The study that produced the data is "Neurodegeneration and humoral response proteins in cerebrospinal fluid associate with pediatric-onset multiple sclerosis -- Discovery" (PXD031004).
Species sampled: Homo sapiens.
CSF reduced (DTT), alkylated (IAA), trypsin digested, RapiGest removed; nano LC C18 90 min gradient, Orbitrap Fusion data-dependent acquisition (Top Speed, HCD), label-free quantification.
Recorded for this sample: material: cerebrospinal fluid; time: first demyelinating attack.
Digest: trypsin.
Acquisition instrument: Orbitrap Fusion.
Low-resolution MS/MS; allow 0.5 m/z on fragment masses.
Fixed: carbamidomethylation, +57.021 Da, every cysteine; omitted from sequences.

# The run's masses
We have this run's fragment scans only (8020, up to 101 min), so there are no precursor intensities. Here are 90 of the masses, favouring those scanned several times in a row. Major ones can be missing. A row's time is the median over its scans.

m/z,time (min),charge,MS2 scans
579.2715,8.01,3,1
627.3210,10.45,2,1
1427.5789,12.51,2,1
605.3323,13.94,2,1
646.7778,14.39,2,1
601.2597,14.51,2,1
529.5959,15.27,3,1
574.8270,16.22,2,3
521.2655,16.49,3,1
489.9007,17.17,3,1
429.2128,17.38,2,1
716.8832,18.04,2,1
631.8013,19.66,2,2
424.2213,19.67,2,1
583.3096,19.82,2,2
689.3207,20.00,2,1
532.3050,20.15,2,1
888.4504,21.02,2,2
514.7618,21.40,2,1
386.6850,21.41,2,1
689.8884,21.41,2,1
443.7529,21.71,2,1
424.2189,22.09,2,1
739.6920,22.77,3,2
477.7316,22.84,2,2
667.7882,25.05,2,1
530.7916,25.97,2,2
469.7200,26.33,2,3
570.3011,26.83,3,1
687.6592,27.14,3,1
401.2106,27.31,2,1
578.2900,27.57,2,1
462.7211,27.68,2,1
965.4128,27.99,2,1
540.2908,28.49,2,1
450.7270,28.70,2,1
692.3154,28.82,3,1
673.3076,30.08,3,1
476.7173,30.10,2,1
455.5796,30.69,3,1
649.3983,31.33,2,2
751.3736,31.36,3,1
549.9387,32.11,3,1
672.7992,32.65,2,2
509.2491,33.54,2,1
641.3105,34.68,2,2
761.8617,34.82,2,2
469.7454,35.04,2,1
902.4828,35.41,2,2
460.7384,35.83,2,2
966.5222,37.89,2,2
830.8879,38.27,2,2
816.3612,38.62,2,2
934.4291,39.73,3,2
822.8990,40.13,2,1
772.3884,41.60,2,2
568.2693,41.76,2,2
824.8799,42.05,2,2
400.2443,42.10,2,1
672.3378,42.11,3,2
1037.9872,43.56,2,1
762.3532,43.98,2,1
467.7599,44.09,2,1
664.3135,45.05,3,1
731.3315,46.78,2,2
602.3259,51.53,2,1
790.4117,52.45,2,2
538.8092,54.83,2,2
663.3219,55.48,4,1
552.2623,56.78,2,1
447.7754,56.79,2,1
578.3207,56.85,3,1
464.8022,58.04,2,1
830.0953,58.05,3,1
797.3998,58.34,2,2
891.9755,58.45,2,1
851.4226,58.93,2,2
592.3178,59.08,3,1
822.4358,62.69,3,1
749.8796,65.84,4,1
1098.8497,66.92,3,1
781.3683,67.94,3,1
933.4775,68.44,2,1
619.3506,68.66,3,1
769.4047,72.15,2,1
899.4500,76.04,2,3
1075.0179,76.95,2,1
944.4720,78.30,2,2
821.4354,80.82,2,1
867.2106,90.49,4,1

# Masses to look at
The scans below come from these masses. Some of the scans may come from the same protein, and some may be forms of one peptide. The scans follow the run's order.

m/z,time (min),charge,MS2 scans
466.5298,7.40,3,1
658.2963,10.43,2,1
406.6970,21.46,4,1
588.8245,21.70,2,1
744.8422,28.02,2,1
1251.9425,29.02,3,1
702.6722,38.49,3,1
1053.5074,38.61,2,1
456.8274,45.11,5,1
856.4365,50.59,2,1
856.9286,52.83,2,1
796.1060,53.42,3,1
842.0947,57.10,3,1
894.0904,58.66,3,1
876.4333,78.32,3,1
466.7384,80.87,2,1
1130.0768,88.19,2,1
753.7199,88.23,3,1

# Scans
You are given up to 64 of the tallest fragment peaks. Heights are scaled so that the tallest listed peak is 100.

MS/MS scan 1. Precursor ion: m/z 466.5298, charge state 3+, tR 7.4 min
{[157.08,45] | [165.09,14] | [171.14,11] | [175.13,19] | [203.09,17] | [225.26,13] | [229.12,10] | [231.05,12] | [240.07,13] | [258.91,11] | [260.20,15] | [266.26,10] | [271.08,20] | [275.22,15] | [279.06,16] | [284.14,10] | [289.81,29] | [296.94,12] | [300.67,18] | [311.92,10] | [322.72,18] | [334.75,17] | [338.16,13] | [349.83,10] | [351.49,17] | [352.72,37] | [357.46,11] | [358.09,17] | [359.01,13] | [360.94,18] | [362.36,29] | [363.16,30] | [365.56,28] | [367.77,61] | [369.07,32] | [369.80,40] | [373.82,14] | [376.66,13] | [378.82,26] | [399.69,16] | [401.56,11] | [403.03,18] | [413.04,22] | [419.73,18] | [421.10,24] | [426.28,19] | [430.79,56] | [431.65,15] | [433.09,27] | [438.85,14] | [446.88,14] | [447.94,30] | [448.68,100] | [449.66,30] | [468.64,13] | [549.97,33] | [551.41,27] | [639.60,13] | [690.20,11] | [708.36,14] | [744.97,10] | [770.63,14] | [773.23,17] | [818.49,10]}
What it could be:
1. SDMVM(+15.99)MHEHHK, tentative, 45%
2. SDM(+15.99)VMMHEHHK, speculative, 35%
3. SDMVMM(+15.99)HEHHK, speculative, 10%
The fragments leave the site open.
Protein: Peptidyl-glycine alpha-amidating monooxygenase (PAM, P19021)
Fragment ions, taking the likeliest candidate:
203.09 → b2
284.14 → y2
421.10 → y3
433.09 → b4
549.97 → y4

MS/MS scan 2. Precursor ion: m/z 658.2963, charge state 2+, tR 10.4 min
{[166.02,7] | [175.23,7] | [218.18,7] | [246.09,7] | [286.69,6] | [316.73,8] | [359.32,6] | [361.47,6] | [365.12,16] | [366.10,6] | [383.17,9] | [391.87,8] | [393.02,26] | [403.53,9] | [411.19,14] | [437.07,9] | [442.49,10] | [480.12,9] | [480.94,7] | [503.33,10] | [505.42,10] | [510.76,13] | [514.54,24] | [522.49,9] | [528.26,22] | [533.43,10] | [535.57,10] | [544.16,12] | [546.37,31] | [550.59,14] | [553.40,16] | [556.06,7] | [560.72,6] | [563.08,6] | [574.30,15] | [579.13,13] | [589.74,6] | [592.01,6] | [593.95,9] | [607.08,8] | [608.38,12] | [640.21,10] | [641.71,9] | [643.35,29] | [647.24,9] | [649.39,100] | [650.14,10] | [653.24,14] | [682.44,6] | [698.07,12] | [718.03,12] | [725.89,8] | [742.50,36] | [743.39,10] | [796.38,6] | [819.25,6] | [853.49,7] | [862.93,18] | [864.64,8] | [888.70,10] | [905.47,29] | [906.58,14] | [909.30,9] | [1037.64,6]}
What it could be:
1. ESGHYVEMHAR, firm, 99%
Protein: Repulsive guidance molecule B (RGMB, Q6NW40)
Fragment ions:
175.23 → y1
383.17 → y3 or a4
411.19 → b4
550.59 → y9++
574.30 → b5
593.95 → y10++
643.35 → y5
649.39 → precursor-H2O++
742.50 → y6
743.39 → y6 isotope
905.47 → y7
906.58 → y7 isotope

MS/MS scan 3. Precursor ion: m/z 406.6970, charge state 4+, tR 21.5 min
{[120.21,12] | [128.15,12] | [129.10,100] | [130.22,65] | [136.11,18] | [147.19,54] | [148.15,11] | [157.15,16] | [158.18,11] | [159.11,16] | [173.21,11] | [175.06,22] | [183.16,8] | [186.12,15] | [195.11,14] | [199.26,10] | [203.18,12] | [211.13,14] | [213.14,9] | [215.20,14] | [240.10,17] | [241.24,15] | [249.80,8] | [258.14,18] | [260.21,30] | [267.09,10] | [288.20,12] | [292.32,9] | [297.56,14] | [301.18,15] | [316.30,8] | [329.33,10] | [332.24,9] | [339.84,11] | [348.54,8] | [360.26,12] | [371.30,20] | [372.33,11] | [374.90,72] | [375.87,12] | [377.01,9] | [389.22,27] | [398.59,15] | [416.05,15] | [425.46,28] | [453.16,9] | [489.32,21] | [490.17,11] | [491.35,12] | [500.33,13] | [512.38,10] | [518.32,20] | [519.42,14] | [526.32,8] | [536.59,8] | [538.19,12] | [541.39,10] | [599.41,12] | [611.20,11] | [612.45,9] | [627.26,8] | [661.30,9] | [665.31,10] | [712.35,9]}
What it could be:
1. QEGGWWRGDYGGKK, good, 90%
Protein: 1-phosphatidylinositol 4,5-bisphosphate phosphodiesterase gamma-1 (PLCG1, P19174)
Fragment ions:
129.10 → y1-H2O
136.11 → Y immonium
147.19 → y1
159.11 → W immonium
240.10 → b2-H2O
258.14 → b2
332.24 → y3
389.22 → y4

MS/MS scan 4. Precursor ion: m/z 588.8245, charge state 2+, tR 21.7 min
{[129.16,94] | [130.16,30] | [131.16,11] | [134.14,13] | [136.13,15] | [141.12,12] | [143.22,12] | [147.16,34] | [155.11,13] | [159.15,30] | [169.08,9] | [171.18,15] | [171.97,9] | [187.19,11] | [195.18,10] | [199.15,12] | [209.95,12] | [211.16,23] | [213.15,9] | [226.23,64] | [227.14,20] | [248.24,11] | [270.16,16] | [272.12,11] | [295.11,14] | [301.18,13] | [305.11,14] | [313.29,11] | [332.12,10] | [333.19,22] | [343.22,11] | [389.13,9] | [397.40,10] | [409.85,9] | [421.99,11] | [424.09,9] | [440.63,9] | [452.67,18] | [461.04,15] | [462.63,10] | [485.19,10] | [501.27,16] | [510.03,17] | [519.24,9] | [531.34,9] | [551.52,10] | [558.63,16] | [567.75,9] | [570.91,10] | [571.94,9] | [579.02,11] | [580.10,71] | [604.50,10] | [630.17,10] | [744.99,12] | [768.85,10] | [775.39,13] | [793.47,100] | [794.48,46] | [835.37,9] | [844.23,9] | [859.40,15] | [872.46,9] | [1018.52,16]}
What it could be:
1. ASPKPVYTWK, firm, 99%
Protein: Contactin-4 (CNTN4, Q8IWV2)
Fragment ions:
129.16 → y1-H2O
136.13 → Y immonium
141.12 → b2-H2O
147.16 → y1
159.15 → W immonium
333.19 → y2
397.40 → y6++
510.03 → y8++
580.10 → precursor-H2O++
775.39 → y6-H2O
793.47 → y6
794.48 → y6 isotope
1018.52 → y8

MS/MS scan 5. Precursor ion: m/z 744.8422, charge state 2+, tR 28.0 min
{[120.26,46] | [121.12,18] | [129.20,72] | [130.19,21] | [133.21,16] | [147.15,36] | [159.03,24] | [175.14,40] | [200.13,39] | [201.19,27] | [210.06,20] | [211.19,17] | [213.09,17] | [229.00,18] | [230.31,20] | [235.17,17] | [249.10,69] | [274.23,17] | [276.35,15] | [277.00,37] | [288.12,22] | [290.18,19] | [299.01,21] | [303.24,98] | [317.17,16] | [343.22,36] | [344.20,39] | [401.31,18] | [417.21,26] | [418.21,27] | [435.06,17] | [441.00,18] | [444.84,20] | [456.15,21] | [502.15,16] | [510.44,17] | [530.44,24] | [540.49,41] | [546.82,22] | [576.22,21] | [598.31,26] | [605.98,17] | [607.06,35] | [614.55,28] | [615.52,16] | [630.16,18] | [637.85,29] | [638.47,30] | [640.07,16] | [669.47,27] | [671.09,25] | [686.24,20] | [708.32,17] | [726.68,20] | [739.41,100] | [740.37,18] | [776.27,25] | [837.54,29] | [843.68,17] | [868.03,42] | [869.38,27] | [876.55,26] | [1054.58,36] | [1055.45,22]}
What it could be:
1. FEGTWETGYDKR, firm, 99%
Protein: Adhesion G protein-coupled receptor L1 (ADGRL1, O94910)
Fragment ions:
159.03 → W immonium
175.14 → y1
249.10 → a2
277.00 → b2
303.24 → y2
401.31 → y3-NH3
417.21 → b4-H2O
418.21 → y3
435.06 → b4 or y7++
607.06 → y10++
638.47 → y5
739.41 → y6
740.37 → y6 isotope
1054.58 → y8
1055.45 → y8 isotope

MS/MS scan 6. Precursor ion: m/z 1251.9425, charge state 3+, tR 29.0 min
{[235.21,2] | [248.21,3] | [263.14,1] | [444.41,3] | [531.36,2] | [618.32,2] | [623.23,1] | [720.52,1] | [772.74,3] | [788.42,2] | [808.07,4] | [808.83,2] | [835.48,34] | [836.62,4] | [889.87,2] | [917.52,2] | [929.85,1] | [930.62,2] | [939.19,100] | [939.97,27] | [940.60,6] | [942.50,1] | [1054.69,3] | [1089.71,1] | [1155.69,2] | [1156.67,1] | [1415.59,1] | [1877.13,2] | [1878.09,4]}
What it could be:
1. FTGVGVSKGPLNSESSNQSLCSVGSLSDKEVETPEK, tentative, 60%
2. RFVSQTNGNLYIANVEASDKGNYSCFVSSPSITK, speculative, 5%
The fragments do not clearly separate these candidates.
Protein: Serine/threonine-protein kinase tousled-like 2 (TLK2, Q86UE8), if the peptide is right
Fragment ions, taking the likeliest candidate:
444.41 → b5-H2O
930.62 → b10
939.19 → b19++
1877.13 → b19
1878.09 → y17

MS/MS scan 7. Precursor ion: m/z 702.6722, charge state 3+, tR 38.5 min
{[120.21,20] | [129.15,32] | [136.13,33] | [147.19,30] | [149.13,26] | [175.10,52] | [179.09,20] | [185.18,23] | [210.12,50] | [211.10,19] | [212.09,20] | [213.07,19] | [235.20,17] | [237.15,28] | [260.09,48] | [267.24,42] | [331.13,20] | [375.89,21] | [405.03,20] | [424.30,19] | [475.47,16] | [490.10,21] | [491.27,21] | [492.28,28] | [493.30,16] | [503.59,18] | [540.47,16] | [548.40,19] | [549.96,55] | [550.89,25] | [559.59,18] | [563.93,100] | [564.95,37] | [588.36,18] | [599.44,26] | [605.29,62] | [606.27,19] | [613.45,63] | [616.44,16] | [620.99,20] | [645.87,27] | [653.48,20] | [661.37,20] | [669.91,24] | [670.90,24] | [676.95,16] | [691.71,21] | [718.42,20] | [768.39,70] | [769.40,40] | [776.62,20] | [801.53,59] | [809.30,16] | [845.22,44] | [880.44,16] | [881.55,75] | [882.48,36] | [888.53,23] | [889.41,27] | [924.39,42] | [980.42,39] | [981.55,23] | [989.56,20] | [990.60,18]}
What it could be:
1. MQASHGETFHVLYLTTDR, firm, 99%
Protein: Semaphorin-7A (SEMA7A, O75326)
Fragment ions:
120.21 → F immonium
136.13 → Y immonium
175.10 → y1
260.09 → b2
331.13 → b3
492.28 → y4
559.59 → y9++
563.93 → b10++ or y14+++
605.29 → y5
606.27 → y5 isotope
613.45 → b11++
669.91 → b12++
768.39 → y6
769.40 → y6 isotope
776.62 → y13++
845.22 → y14++
881.55 → y7
882.48 → y7 isotope
888.53 → y15++
924.39 → y16++
980.42 → y8
981.55 → y8 isotope

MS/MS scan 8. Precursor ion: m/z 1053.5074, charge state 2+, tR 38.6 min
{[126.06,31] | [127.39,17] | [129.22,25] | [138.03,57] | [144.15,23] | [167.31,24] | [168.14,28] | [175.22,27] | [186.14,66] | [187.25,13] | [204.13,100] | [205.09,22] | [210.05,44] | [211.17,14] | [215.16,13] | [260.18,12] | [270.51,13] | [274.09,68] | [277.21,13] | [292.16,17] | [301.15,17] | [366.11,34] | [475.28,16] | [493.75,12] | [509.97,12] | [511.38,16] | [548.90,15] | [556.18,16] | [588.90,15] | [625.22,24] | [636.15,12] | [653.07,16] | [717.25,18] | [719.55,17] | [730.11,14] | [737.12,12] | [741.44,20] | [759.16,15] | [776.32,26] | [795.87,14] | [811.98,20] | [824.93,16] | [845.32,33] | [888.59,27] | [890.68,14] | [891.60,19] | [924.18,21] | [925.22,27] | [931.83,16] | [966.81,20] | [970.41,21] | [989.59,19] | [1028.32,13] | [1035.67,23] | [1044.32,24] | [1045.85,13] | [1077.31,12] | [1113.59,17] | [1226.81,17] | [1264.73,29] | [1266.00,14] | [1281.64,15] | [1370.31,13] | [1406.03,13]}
The same neutral mass as scan 7, at another charge and at about the same time. Recurring here: that scan's b2, y1, y14++, y15++ and y16++.
What it could be:
1. MQASHGETFHVLYLTTDR, good, 90%
Protein: Semaphorin-7A (SEMA7A, O75326)
Fragment ions:
175.22 → y1
260.18 → b2
475.28 → y4-NH3
741.44 → b7
845.32 → y14++
888.59 → y15++
924.18 → y16++
989.59 → b9
1264.73 → y10

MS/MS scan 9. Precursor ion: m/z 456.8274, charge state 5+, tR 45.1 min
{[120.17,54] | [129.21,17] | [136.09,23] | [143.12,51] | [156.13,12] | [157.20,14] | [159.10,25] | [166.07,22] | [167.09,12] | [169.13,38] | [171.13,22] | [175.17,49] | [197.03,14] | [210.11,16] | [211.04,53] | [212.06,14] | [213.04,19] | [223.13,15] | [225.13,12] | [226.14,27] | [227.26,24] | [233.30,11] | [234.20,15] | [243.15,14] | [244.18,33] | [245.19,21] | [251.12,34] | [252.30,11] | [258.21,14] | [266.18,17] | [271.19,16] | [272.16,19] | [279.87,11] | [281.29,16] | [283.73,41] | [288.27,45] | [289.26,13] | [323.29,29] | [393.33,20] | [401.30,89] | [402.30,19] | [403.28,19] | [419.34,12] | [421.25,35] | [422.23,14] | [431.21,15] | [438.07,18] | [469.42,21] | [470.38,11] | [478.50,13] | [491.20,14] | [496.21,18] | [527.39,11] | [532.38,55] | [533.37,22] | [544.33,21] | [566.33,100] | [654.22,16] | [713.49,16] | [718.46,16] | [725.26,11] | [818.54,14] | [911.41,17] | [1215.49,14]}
What it could be:
1. AVIHPDYDAASHDQDIMLLR, firm, 99%
Protein: Kallikrein-6 (KLK6, Q92876)
Fragment ions:
136.09 → Y immonium
143.12 → a2
171.13 → b2
175.17 → y1
211.04 → b4++
266.18 → b3-H2O
271.19 → y2-NH3
288.27 → y2
323.29 → y5++
401.30 → y3
402.30 → y3 isotope
421.25 → b4
527.39 → b10++
532.38 → y4
533.37 → y4 isotope
818.54 → b15++
911.41 → b8

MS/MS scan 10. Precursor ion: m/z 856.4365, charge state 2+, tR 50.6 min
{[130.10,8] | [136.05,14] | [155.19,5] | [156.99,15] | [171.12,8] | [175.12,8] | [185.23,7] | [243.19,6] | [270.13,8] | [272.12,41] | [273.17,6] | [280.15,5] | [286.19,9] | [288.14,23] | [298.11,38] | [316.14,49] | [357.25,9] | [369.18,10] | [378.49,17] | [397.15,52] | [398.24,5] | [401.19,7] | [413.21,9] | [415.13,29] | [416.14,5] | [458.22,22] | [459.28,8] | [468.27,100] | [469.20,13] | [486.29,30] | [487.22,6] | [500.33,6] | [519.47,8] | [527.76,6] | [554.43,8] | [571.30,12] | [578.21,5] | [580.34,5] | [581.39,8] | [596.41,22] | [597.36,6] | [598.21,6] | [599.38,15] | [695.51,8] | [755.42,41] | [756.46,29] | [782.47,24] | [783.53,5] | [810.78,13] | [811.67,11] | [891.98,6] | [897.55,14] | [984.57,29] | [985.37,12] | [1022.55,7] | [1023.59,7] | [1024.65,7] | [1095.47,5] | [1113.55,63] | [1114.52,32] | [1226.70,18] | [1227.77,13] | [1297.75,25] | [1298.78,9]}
What it could be:
1. EWVAIESDSVQPVPR, firm, 99%
Protein: Beta-Ala-His dipeptidase (CNDP1, Q96KN2)
Fragment ions:
175.12 → y1
272.12 → y2
288.14 → a2
298.11 → b2-H2O
316.14 → b2
397.15 → b3-H2O
415.13 → b3
416.14 → b3 isotope
458.22 → a4
468.27 → y4 or b4-H2O
486.29 → b4
487.22 → b4 isotope
571.30 → a5
581.39 → b5-H2O
596.41 → y5
597.36 → y5 isotope
599.38 → b5
695.51 → y6
782.47 → y7
783.53 → y7 isotope
897.55 → y8
984.57 → y9
1095.47 → y10-H2O
1113.55 → y10
1114.52 → y10 isotope
1226.70 → y11
1227.77 → y11 isotope
1297.75 → y12
1298.78 → y12 isotope

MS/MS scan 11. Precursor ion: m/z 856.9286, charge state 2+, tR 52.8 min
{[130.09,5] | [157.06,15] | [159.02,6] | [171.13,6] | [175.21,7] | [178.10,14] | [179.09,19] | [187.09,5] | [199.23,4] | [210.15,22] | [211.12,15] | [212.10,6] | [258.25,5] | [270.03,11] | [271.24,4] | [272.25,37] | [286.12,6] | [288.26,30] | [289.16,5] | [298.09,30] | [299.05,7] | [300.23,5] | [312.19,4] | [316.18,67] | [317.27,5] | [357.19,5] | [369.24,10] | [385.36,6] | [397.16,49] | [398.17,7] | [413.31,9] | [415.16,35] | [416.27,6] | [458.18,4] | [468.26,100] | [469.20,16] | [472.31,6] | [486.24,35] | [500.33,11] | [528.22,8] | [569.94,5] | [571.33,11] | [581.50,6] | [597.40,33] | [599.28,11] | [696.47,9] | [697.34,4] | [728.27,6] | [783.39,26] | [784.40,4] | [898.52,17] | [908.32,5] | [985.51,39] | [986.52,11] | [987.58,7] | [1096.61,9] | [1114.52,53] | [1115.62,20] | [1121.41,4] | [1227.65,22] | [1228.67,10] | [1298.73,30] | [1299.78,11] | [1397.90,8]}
Compared with scan 10, this peptide measures about 0.98 Da heavier. Recurring here: scan 10's b2, b3, b4, b5, y1 and y2.
What it could be:
1. EWVAIESDSVQ(+0.98)PVPR, good, 95%
Protein: Beta-Ala-His dipeptidase (CNDP1, Q96KN2)
Fragment ions:
157.06 → y1-H2O
159.02 → W immonium
175.21 → y1
272.25 → y2
288.26 → a2
298.09 → b2-H2O
316.18 → b2
397.16 → b3-H2O
415.16 → b3
416.27 → b3 isotope
458.18 → a4
468.26 → y4 or b4-H2O
486.24 → b4
571.33 → a5
597.40 → y5
599.28 → b5
696.47 → y6
697.34 → y6 isotope
728.27 → b6
783.39 → y7
784.40 → y7 isotope
898.52 → y8
985.51 → y9
986.52 → y9 isotope
1096.61 → y10-H2O
1114.52 → y10
1115.62 → y10 isotope
1227.65 → y11
1228.67 → y11 isotope
1298.73 → y12
1299.78 → y12 isotope
1397.90 → y13

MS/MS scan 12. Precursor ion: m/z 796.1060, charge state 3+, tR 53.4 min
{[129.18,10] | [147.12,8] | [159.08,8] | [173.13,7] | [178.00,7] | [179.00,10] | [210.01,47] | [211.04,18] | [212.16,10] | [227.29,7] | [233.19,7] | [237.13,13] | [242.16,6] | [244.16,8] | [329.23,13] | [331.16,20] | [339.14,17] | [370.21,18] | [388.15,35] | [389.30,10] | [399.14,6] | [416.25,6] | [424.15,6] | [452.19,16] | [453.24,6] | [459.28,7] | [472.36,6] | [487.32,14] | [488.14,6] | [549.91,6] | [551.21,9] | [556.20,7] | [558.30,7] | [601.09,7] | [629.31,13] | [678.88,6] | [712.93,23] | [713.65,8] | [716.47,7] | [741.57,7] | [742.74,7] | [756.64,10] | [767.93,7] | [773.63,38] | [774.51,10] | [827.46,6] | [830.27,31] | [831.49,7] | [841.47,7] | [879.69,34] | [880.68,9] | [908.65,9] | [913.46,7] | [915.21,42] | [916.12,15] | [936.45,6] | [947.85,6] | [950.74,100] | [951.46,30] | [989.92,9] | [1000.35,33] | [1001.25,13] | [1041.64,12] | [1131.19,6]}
What it could be:
1. YSHVAAVLGGSVLLVAGGYSGRPR, good, 90%
Protein: Multiple epidermal growth factor-like domains protein 8 (MEGF8, Q7Z7M0)
Fragment ions:
233.19 → b2-H2O
244.16 → b4++
370.21 → b3-H2O
388.15 → b3
389.30 → b3 isotope
459.28 → a4
487.32 → b4
488.14 → b4 isotope
558.30 → b5
629.31 → b6
712.93 → y22+++
716.47 → y14++
773.63 → y16++
830.27 → y17++
841.47 → b8
879.69 → y18++
915.21 → y19++
950.74 → y20++
951.46 → b20++
1000.35 → y21++

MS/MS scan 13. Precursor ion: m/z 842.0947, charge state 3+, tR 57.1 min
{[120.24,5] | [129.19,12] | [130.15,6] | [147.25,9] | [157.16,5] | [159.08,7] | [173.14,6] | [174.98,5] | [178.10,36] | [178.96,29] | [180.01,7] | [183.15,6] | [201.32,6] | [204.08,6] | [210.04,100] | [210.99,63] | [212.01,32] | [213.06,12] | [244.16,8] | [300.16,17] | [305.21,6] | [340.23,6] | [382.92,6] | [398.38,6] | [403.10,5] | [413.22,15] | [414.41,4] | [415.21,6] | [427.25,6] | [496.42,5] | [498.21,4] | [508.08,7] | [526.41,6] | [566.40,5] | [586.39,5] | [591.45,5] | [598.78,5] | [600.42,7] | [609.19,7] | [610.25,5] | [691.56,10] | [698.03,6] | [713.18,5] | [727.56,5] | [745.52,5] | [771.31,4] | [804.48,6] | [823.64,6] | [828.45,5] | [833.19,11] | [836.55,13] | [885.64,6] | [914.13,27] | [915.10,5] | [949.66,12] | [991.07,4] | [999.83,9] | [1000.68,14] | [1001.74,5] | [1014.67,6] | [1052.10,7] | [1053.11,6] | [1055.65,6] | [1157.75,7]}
What it could be:
1. LPSDITAGVELNDGQWHSVSLSAK, firm, 99%
Protein: Contactin-associated protein-like 4 (CNTNAP4, Q9C0A0)
Fragment ions:
129.19 → y1-H2O
147.25 → y1
159.08 → W immonium
183.15 → a2
210.04 → y4++
305.21 → y3
413.22 → b4
414.41 → b4 isotope
526.41 → b5
586.39 → y6-H2O
691.56 → y7
828.45 → y8
885.64 → y16++
914.13 → y17++
949.66 → y18++
999.83 → y19++
1014.67 → y9
1157.75 → y22++

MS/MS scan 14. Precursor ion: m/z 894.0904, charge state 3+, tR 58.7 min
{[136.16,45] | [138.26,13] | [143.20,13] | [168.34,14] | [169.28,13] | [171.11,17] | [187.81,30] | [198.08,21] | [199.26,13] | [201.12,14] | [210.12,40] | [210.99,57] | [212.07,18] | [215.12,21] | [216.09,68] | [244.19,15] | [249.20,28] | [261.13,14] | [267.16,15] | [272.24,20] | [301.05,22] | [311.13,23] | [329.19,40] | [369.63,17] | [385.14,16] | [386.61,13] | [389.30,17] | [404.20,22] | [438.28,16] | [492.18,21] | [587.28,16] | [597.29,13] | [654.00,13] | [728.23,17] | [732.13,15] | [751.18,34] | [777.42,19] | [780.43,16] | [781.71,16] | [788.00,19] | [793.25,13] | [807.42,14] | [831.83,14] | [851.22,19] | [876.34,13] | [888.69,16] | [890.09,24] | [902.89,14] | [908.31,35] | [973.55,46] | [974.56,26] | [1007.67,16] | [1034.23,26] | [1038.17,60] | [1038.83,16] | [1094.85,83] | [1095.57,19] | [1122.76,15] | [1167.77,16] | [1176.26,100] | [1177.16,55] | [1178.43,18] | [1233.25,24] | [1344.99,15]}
What it could be:
1. NTLYLNM(+15.99)NSLRPEDTAVYYCAR, firm, 99%
Protein: Immunoglobulin gamma-1 heavy chain (P0DOX5)
Fragment ions:
136.16 → Y immonium
198.08 → b2-H2O
216.09 → b2
301.05 → a3
311.13 → b3-H2O
329.19 → b3
492.18 → b4
587.28 → b5-H2O
732.13 → y5
751.18 → y12++
807.42 → y13++
851.22 → y14++
890.09 → b15++
908.31 → y15++
1038.17 → y17++
1094.85 → y18++
1176.26 → y19++
1233.25 → y20++

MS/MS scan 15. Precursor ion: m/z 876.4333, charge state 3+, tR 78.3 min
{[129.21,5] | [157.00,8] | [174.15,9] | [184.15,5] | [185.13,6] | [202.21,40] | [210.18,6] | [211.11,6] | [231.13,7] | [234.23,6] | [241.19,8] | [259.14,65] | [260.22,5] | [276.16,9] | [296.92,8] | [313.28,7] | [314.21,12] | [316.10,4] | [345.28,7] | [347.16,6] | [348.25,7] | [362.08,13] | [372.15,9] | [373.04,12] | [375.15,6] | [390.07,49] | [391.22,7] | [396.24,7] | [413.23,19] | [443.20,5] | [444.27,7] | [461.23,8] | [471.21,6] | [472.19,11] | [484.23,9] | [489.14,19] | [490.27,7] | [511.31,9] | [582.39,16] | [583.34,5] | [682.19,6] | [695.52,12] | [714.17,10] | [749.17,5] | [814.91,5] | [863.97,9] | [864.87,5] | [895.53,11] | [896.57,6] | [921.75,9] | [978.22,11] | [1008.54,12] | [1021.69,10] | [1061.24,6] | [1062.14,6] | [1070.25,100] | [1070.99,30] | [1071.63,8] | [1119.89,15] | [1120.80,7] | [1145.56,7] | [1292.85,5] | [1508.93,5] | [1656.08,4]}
What it could be:
1. NSGMVPSLDAFSEFHLTVLAYNSK, firm, 99%
Protein: Neural cell adhesion molecule L1-like protein (CHL1, O00533)
Fragment ions:
129.21 → y1-H2O
174.15 → a2
184.15 → b2-H2O
185.13 → b2-NH3
202.21 → b2
231.13 → a3
234.23 → y2
241.19 → b3-H2O
259.14 → b3
348.25 → y3
362.08 → a4
372.15 → b4-H2O
373.04 → b4-NH3
390.07 → b4
391.22 → b4 isotope
461.23 → a5
471.21 → b5-H2O
472.19 → b5-NH3
489.14 → b5
490.27 → b5 isotope
511.31 → y4
582.39 → y5
583.34 → y5 isotope
695.52 → y6
714.17 → y19+++
863.97 → y15++
895.53 → y8
896.57 → y8 isotope
921.75 → y16++
978.22 → y17++
1008.54 → y9
1021.69 → y18++
1061.24 → y19-H2O++
1070.25 → y19++
1119.89 → y20++
1145.56 → y10
1292.85 → y11
1508.93 → y13
1656.08 → y14

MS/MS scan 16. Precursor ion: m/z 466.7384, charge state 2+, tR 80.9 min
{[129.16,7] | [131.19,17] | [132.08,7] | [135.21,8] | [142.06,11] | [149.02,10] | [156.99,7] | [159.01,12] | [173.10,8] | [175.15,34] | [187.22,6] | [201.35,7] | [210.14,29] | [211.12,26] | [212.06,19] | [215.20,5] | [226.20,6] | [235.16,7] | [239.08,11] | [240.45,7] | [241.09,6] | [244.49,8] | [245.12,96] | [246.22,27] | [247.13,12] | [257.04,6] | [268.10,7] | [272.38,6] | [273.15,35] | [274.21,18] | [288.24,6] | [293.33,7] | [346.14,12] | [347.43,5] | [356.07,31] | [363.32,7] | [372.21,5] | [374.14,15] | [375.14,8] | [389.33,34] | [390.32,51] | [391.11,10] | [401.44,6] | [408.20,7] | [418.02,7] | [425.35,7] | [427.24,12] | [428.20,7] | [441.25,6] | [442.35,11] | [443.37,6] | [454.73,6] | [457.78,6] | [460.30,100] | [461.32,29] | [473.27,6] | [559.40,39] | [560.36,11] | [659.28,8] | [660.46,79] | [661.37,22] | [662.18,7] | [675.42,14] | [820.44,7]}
What it could be: none found

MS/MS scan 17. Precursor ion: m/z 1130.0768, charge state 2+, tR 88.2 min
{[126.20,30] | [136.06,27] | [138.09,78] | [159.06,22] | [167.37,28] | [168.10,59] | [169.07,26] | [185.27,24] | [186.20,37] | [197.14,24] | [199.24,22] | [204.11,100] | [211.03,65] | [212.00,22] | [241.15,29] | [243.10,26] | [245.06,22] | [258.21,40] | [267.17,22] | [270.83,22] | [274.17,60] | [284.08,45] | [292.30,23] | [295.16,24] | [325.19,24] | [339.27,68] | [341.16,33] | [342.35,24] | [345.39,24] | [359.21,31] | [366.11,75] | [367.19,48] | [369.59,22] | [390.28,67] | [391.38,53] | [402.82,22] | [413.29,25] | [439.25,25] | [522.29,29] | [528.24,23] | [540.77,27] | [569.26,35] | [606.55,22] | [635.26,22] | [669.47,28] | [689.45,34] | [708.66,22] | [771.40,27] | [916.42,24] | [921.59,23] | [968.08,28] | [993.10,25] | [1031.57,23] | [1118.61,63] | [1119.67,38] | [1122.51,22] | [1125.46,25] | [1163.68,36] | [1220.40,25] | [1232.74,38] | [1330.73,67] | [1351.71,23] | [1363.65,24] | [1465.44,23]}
What it could be:
1. FFSGVDYIVISDNLWISQR, good, 90%
Protein: Beta-Ala-His dipeptidase (CNDP1, Q96KN2)
Fragment ions:
136.06 → Y immonium
159.06 → W immonium
267.17 → a2
295.16 → b2
390.28 → y3
439.25 → b4
635.26 → b6-H2O
689.45 → y5
916.42 → y7
1031.57 → y8
1118.61 → y9
1119.67 → y9 isotope
1330.73 → y11

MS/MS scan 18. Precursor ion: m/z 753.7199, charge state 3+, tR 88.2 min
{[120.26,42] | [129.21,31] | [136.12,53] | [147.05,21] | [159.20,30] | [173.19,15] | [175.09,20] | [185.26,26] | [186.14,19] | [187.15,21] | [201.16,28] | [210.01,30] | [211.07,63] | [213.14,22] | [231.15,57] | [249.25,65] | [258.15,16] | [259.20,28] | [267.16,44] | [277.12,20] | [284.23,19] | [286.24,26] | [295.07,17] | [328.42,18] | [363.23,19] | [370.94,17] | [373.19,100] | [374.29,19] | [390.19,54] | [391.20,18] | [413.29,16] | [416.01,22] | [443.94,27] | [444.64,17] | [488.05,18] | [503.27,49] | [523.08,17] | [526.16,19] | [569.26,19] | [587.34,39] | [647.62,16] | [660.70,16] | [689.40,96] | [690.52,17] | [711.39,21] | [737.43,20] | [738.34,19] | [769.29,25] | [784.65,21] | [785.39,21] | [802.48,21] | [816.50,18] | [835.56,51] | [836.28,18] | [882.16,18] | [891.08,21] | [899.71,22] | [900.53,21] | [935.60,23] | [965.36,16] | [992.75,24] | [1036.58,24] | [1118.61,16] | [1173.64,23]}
The same neutral mass as scan 17, at another charge and at about the same time. Shared peaks include that scan's b2, y3, y5 and y9.
What it could be:
1. FFSGVDYIVISDNLWISQR, good, 90%
Protein: Beta-Ala-His dipeptidase (CNDP1, Q96KN2)
Fragment ions:
120.26 → F immonium
136.12 → Y immonium
159.20 → W immonium
175.09 → y1
267.16 → a2
277.12 → b2-H2O
295.07 → b2
373.19 → y3-NH3
374.29 → y3-NH3 isotope
390.19 → y3
391.20 → y3 isotope
503.27 → y4
689.40 → y5
690.52 → y5 isotope
785.39 → y6-NH3
802.48 → y6
816.50 → b7
935.60 → b16++
1118.61 → y9

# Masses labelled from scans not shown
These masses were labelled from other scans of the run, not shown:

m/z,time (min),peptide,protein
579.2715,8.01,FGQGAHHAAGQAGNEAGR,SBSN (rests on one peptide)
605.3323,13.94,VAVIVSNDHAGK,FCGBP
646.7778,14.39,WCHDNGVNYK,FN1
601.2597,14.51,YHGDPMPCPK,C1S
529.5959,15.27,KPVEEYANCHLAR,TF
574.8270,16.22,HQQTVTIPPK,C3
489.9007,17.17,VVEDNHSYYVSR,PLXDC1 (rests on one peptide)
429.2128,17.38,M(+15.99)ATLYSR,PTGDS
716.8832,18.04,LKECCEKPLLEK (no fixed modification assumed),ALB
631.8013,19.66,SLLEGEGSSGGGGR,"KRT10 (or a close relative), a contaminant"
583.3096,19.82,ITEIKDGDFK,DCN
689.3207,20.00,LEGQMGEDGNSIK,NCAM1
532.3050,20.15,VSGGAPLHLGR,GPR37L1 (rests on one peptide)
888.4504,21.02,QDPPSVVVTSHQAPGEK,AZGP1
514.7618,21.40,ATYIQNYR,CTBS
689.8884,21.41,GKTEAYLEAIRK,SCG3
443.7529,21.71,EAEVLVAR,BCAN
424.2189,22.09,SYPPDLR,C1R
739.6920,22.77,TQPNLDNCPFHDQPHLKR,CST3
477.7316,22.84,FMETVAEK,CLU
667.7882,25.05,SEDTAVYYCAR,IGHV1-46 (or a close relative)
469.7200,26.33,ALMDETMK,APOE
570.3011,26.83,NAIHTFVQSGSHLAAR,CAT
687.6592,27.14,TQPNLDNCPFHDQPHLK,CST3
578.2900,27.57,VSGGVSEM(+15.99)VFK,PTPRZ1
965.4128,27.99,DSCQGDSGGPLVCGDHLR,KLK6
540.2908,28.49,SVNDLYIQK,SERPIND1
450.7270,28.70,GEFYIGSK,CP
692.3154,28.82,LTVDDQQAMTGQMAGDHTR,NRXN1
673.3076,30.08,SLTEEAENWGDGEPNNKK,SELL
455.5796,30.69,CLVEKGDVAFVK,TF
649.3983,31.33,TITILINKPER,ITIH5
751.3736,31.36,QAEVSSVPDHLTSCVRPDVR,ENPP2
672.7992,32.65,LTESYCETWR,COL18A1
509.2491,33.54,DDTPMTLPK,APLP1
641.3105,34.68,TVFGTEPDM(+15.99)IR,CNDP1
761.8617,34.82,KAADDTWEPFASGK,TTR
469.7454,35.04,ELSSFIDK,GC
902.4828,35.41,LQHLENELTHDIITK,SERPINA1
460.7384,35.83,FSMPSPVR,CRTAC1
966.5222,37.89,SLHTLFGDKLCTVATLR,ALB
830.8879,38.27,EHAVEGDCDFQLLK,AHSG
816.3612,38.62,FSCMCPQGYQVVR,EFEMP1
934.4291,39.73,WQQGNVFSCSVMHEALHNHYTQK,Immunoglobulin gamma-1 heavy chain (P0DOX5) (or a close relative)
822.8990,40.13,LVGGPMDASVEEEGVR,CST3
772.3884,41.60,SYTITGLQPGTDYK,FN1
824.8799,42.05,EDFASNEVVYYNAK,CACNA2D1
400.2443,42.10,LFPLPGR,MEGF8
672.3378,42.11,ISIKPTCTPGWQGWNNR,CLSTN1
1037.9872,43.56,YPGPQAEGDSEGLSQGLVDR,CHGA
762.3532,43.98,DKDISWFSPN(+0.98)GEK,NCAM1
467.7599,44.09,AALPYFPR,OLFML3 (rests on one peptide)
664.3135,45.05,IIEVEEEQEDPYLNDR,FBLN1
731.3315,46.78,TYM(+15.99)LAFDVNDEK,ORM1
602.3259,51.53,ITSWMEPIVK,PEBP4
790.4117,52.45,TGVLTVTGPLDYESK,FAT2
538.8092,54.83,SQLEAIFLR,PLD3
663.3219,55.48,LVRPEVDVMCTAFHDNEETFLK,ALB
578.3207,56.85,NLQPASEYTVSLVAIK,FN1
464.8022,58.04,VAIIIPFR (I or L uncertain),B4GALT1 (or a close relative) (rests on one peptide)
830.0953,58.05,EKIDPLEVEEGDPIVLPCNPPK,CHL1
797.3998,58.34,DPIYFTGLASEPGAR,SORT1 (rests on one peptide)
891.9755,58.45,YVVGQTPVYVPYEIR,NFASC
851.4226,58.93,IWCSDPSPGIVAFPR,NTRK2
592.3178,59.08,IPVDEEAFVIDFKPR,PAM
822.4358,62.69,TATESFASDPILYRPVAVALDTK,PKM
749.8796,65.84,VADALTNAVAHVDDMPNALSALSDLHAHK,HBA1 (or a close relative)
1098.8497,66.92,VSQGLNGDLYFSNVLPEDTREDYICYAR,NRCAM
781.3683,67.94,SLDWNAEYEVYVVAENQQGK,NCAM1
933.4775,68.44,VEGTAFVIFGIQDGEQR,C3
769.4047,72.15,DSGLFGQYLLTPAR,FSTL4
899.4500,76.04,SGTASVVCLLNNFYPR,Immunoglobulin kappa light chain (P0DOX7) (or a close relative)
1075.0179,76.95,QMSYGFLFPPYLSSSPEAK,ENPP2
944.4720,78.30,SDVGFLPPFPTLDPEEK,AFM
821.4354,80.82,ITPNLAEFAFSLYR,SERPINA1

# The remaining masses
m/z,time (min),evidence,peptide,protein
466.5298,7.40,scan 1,SDMVM(+15.99)MHEHHK (site uncertain),PAM
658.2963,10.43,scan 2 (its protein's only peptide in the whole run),ESGHYVEMHAR,RGMB (rests on one peptide)
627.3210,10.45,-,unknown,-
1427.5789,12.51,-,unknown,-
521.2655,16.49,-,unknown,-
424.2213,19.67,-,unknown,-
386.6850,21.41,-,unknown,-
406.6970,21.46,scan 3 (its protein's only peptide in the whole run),QEGGWWRGDYGGKK,PLCG1 (rests on one peptide)
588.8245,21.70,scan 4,ASPKPVYTWK,CNTN4
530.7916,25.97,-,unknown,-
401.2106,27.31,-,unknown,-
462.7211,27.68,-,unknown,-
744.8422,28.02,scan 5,FEGTWETGYDKR,ADGRL1
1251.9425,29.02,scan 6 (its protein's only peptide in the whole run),FTGVGVSKGPLNSESSNQSLCSVGSLSDKEVETPEK (uncertain),"TLK2, if the peptide is right (rests on one peptide)"
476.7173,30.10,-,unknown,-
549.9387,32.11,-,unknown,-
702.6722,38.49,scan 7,MQASHGETFHVLYLTTDR,SEMA7A
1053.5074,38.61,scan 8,MQASHGETFHVLYLTTDR,SEMA7A
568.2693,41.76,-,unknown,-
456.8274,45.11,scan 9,AVIHPDYDAASHDQDIMLLR,KLK6
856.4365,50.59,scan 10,EWVAIESDSVQPVPR,CNDP1
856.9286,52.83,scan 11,EWVAIESDSVQ(+0.98)PVPR,CNDP1
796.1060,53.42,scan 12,YSHVAAVLGGSVLLVAGGYSGRPR,MEGF8
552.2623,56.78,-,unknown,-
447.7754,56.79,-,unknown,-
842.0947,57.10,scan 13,LPSDITAGVELNDGQWHSVSLSAK,CNTNAP4
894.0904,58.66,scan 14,NTLYLNM(+15.99)NSLRPEDTAVYYCAR,Immunoglobulin gamma-1 heavy chain (P0DOX5)
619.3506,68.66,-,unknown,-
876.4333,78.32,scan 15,NSGMVPSLDAFSEFHLTVLAYNSK,CHL1
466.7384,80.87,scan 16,unknown,-
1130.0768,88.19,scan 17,FFSGVDYIVISDNLWISQR,CNDP1
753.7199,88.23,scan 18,FFSGVDYIVISDNLWISQR,CNDP1
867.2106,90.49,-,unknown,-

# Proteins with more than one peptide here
- Scans 10, 11, 17 and 18: 2 peptides of Beta-Ala-His dipeptidase (CNDP1, Q96KN2). These scans cover residues 55-69 and 217-235 of its 507 residues.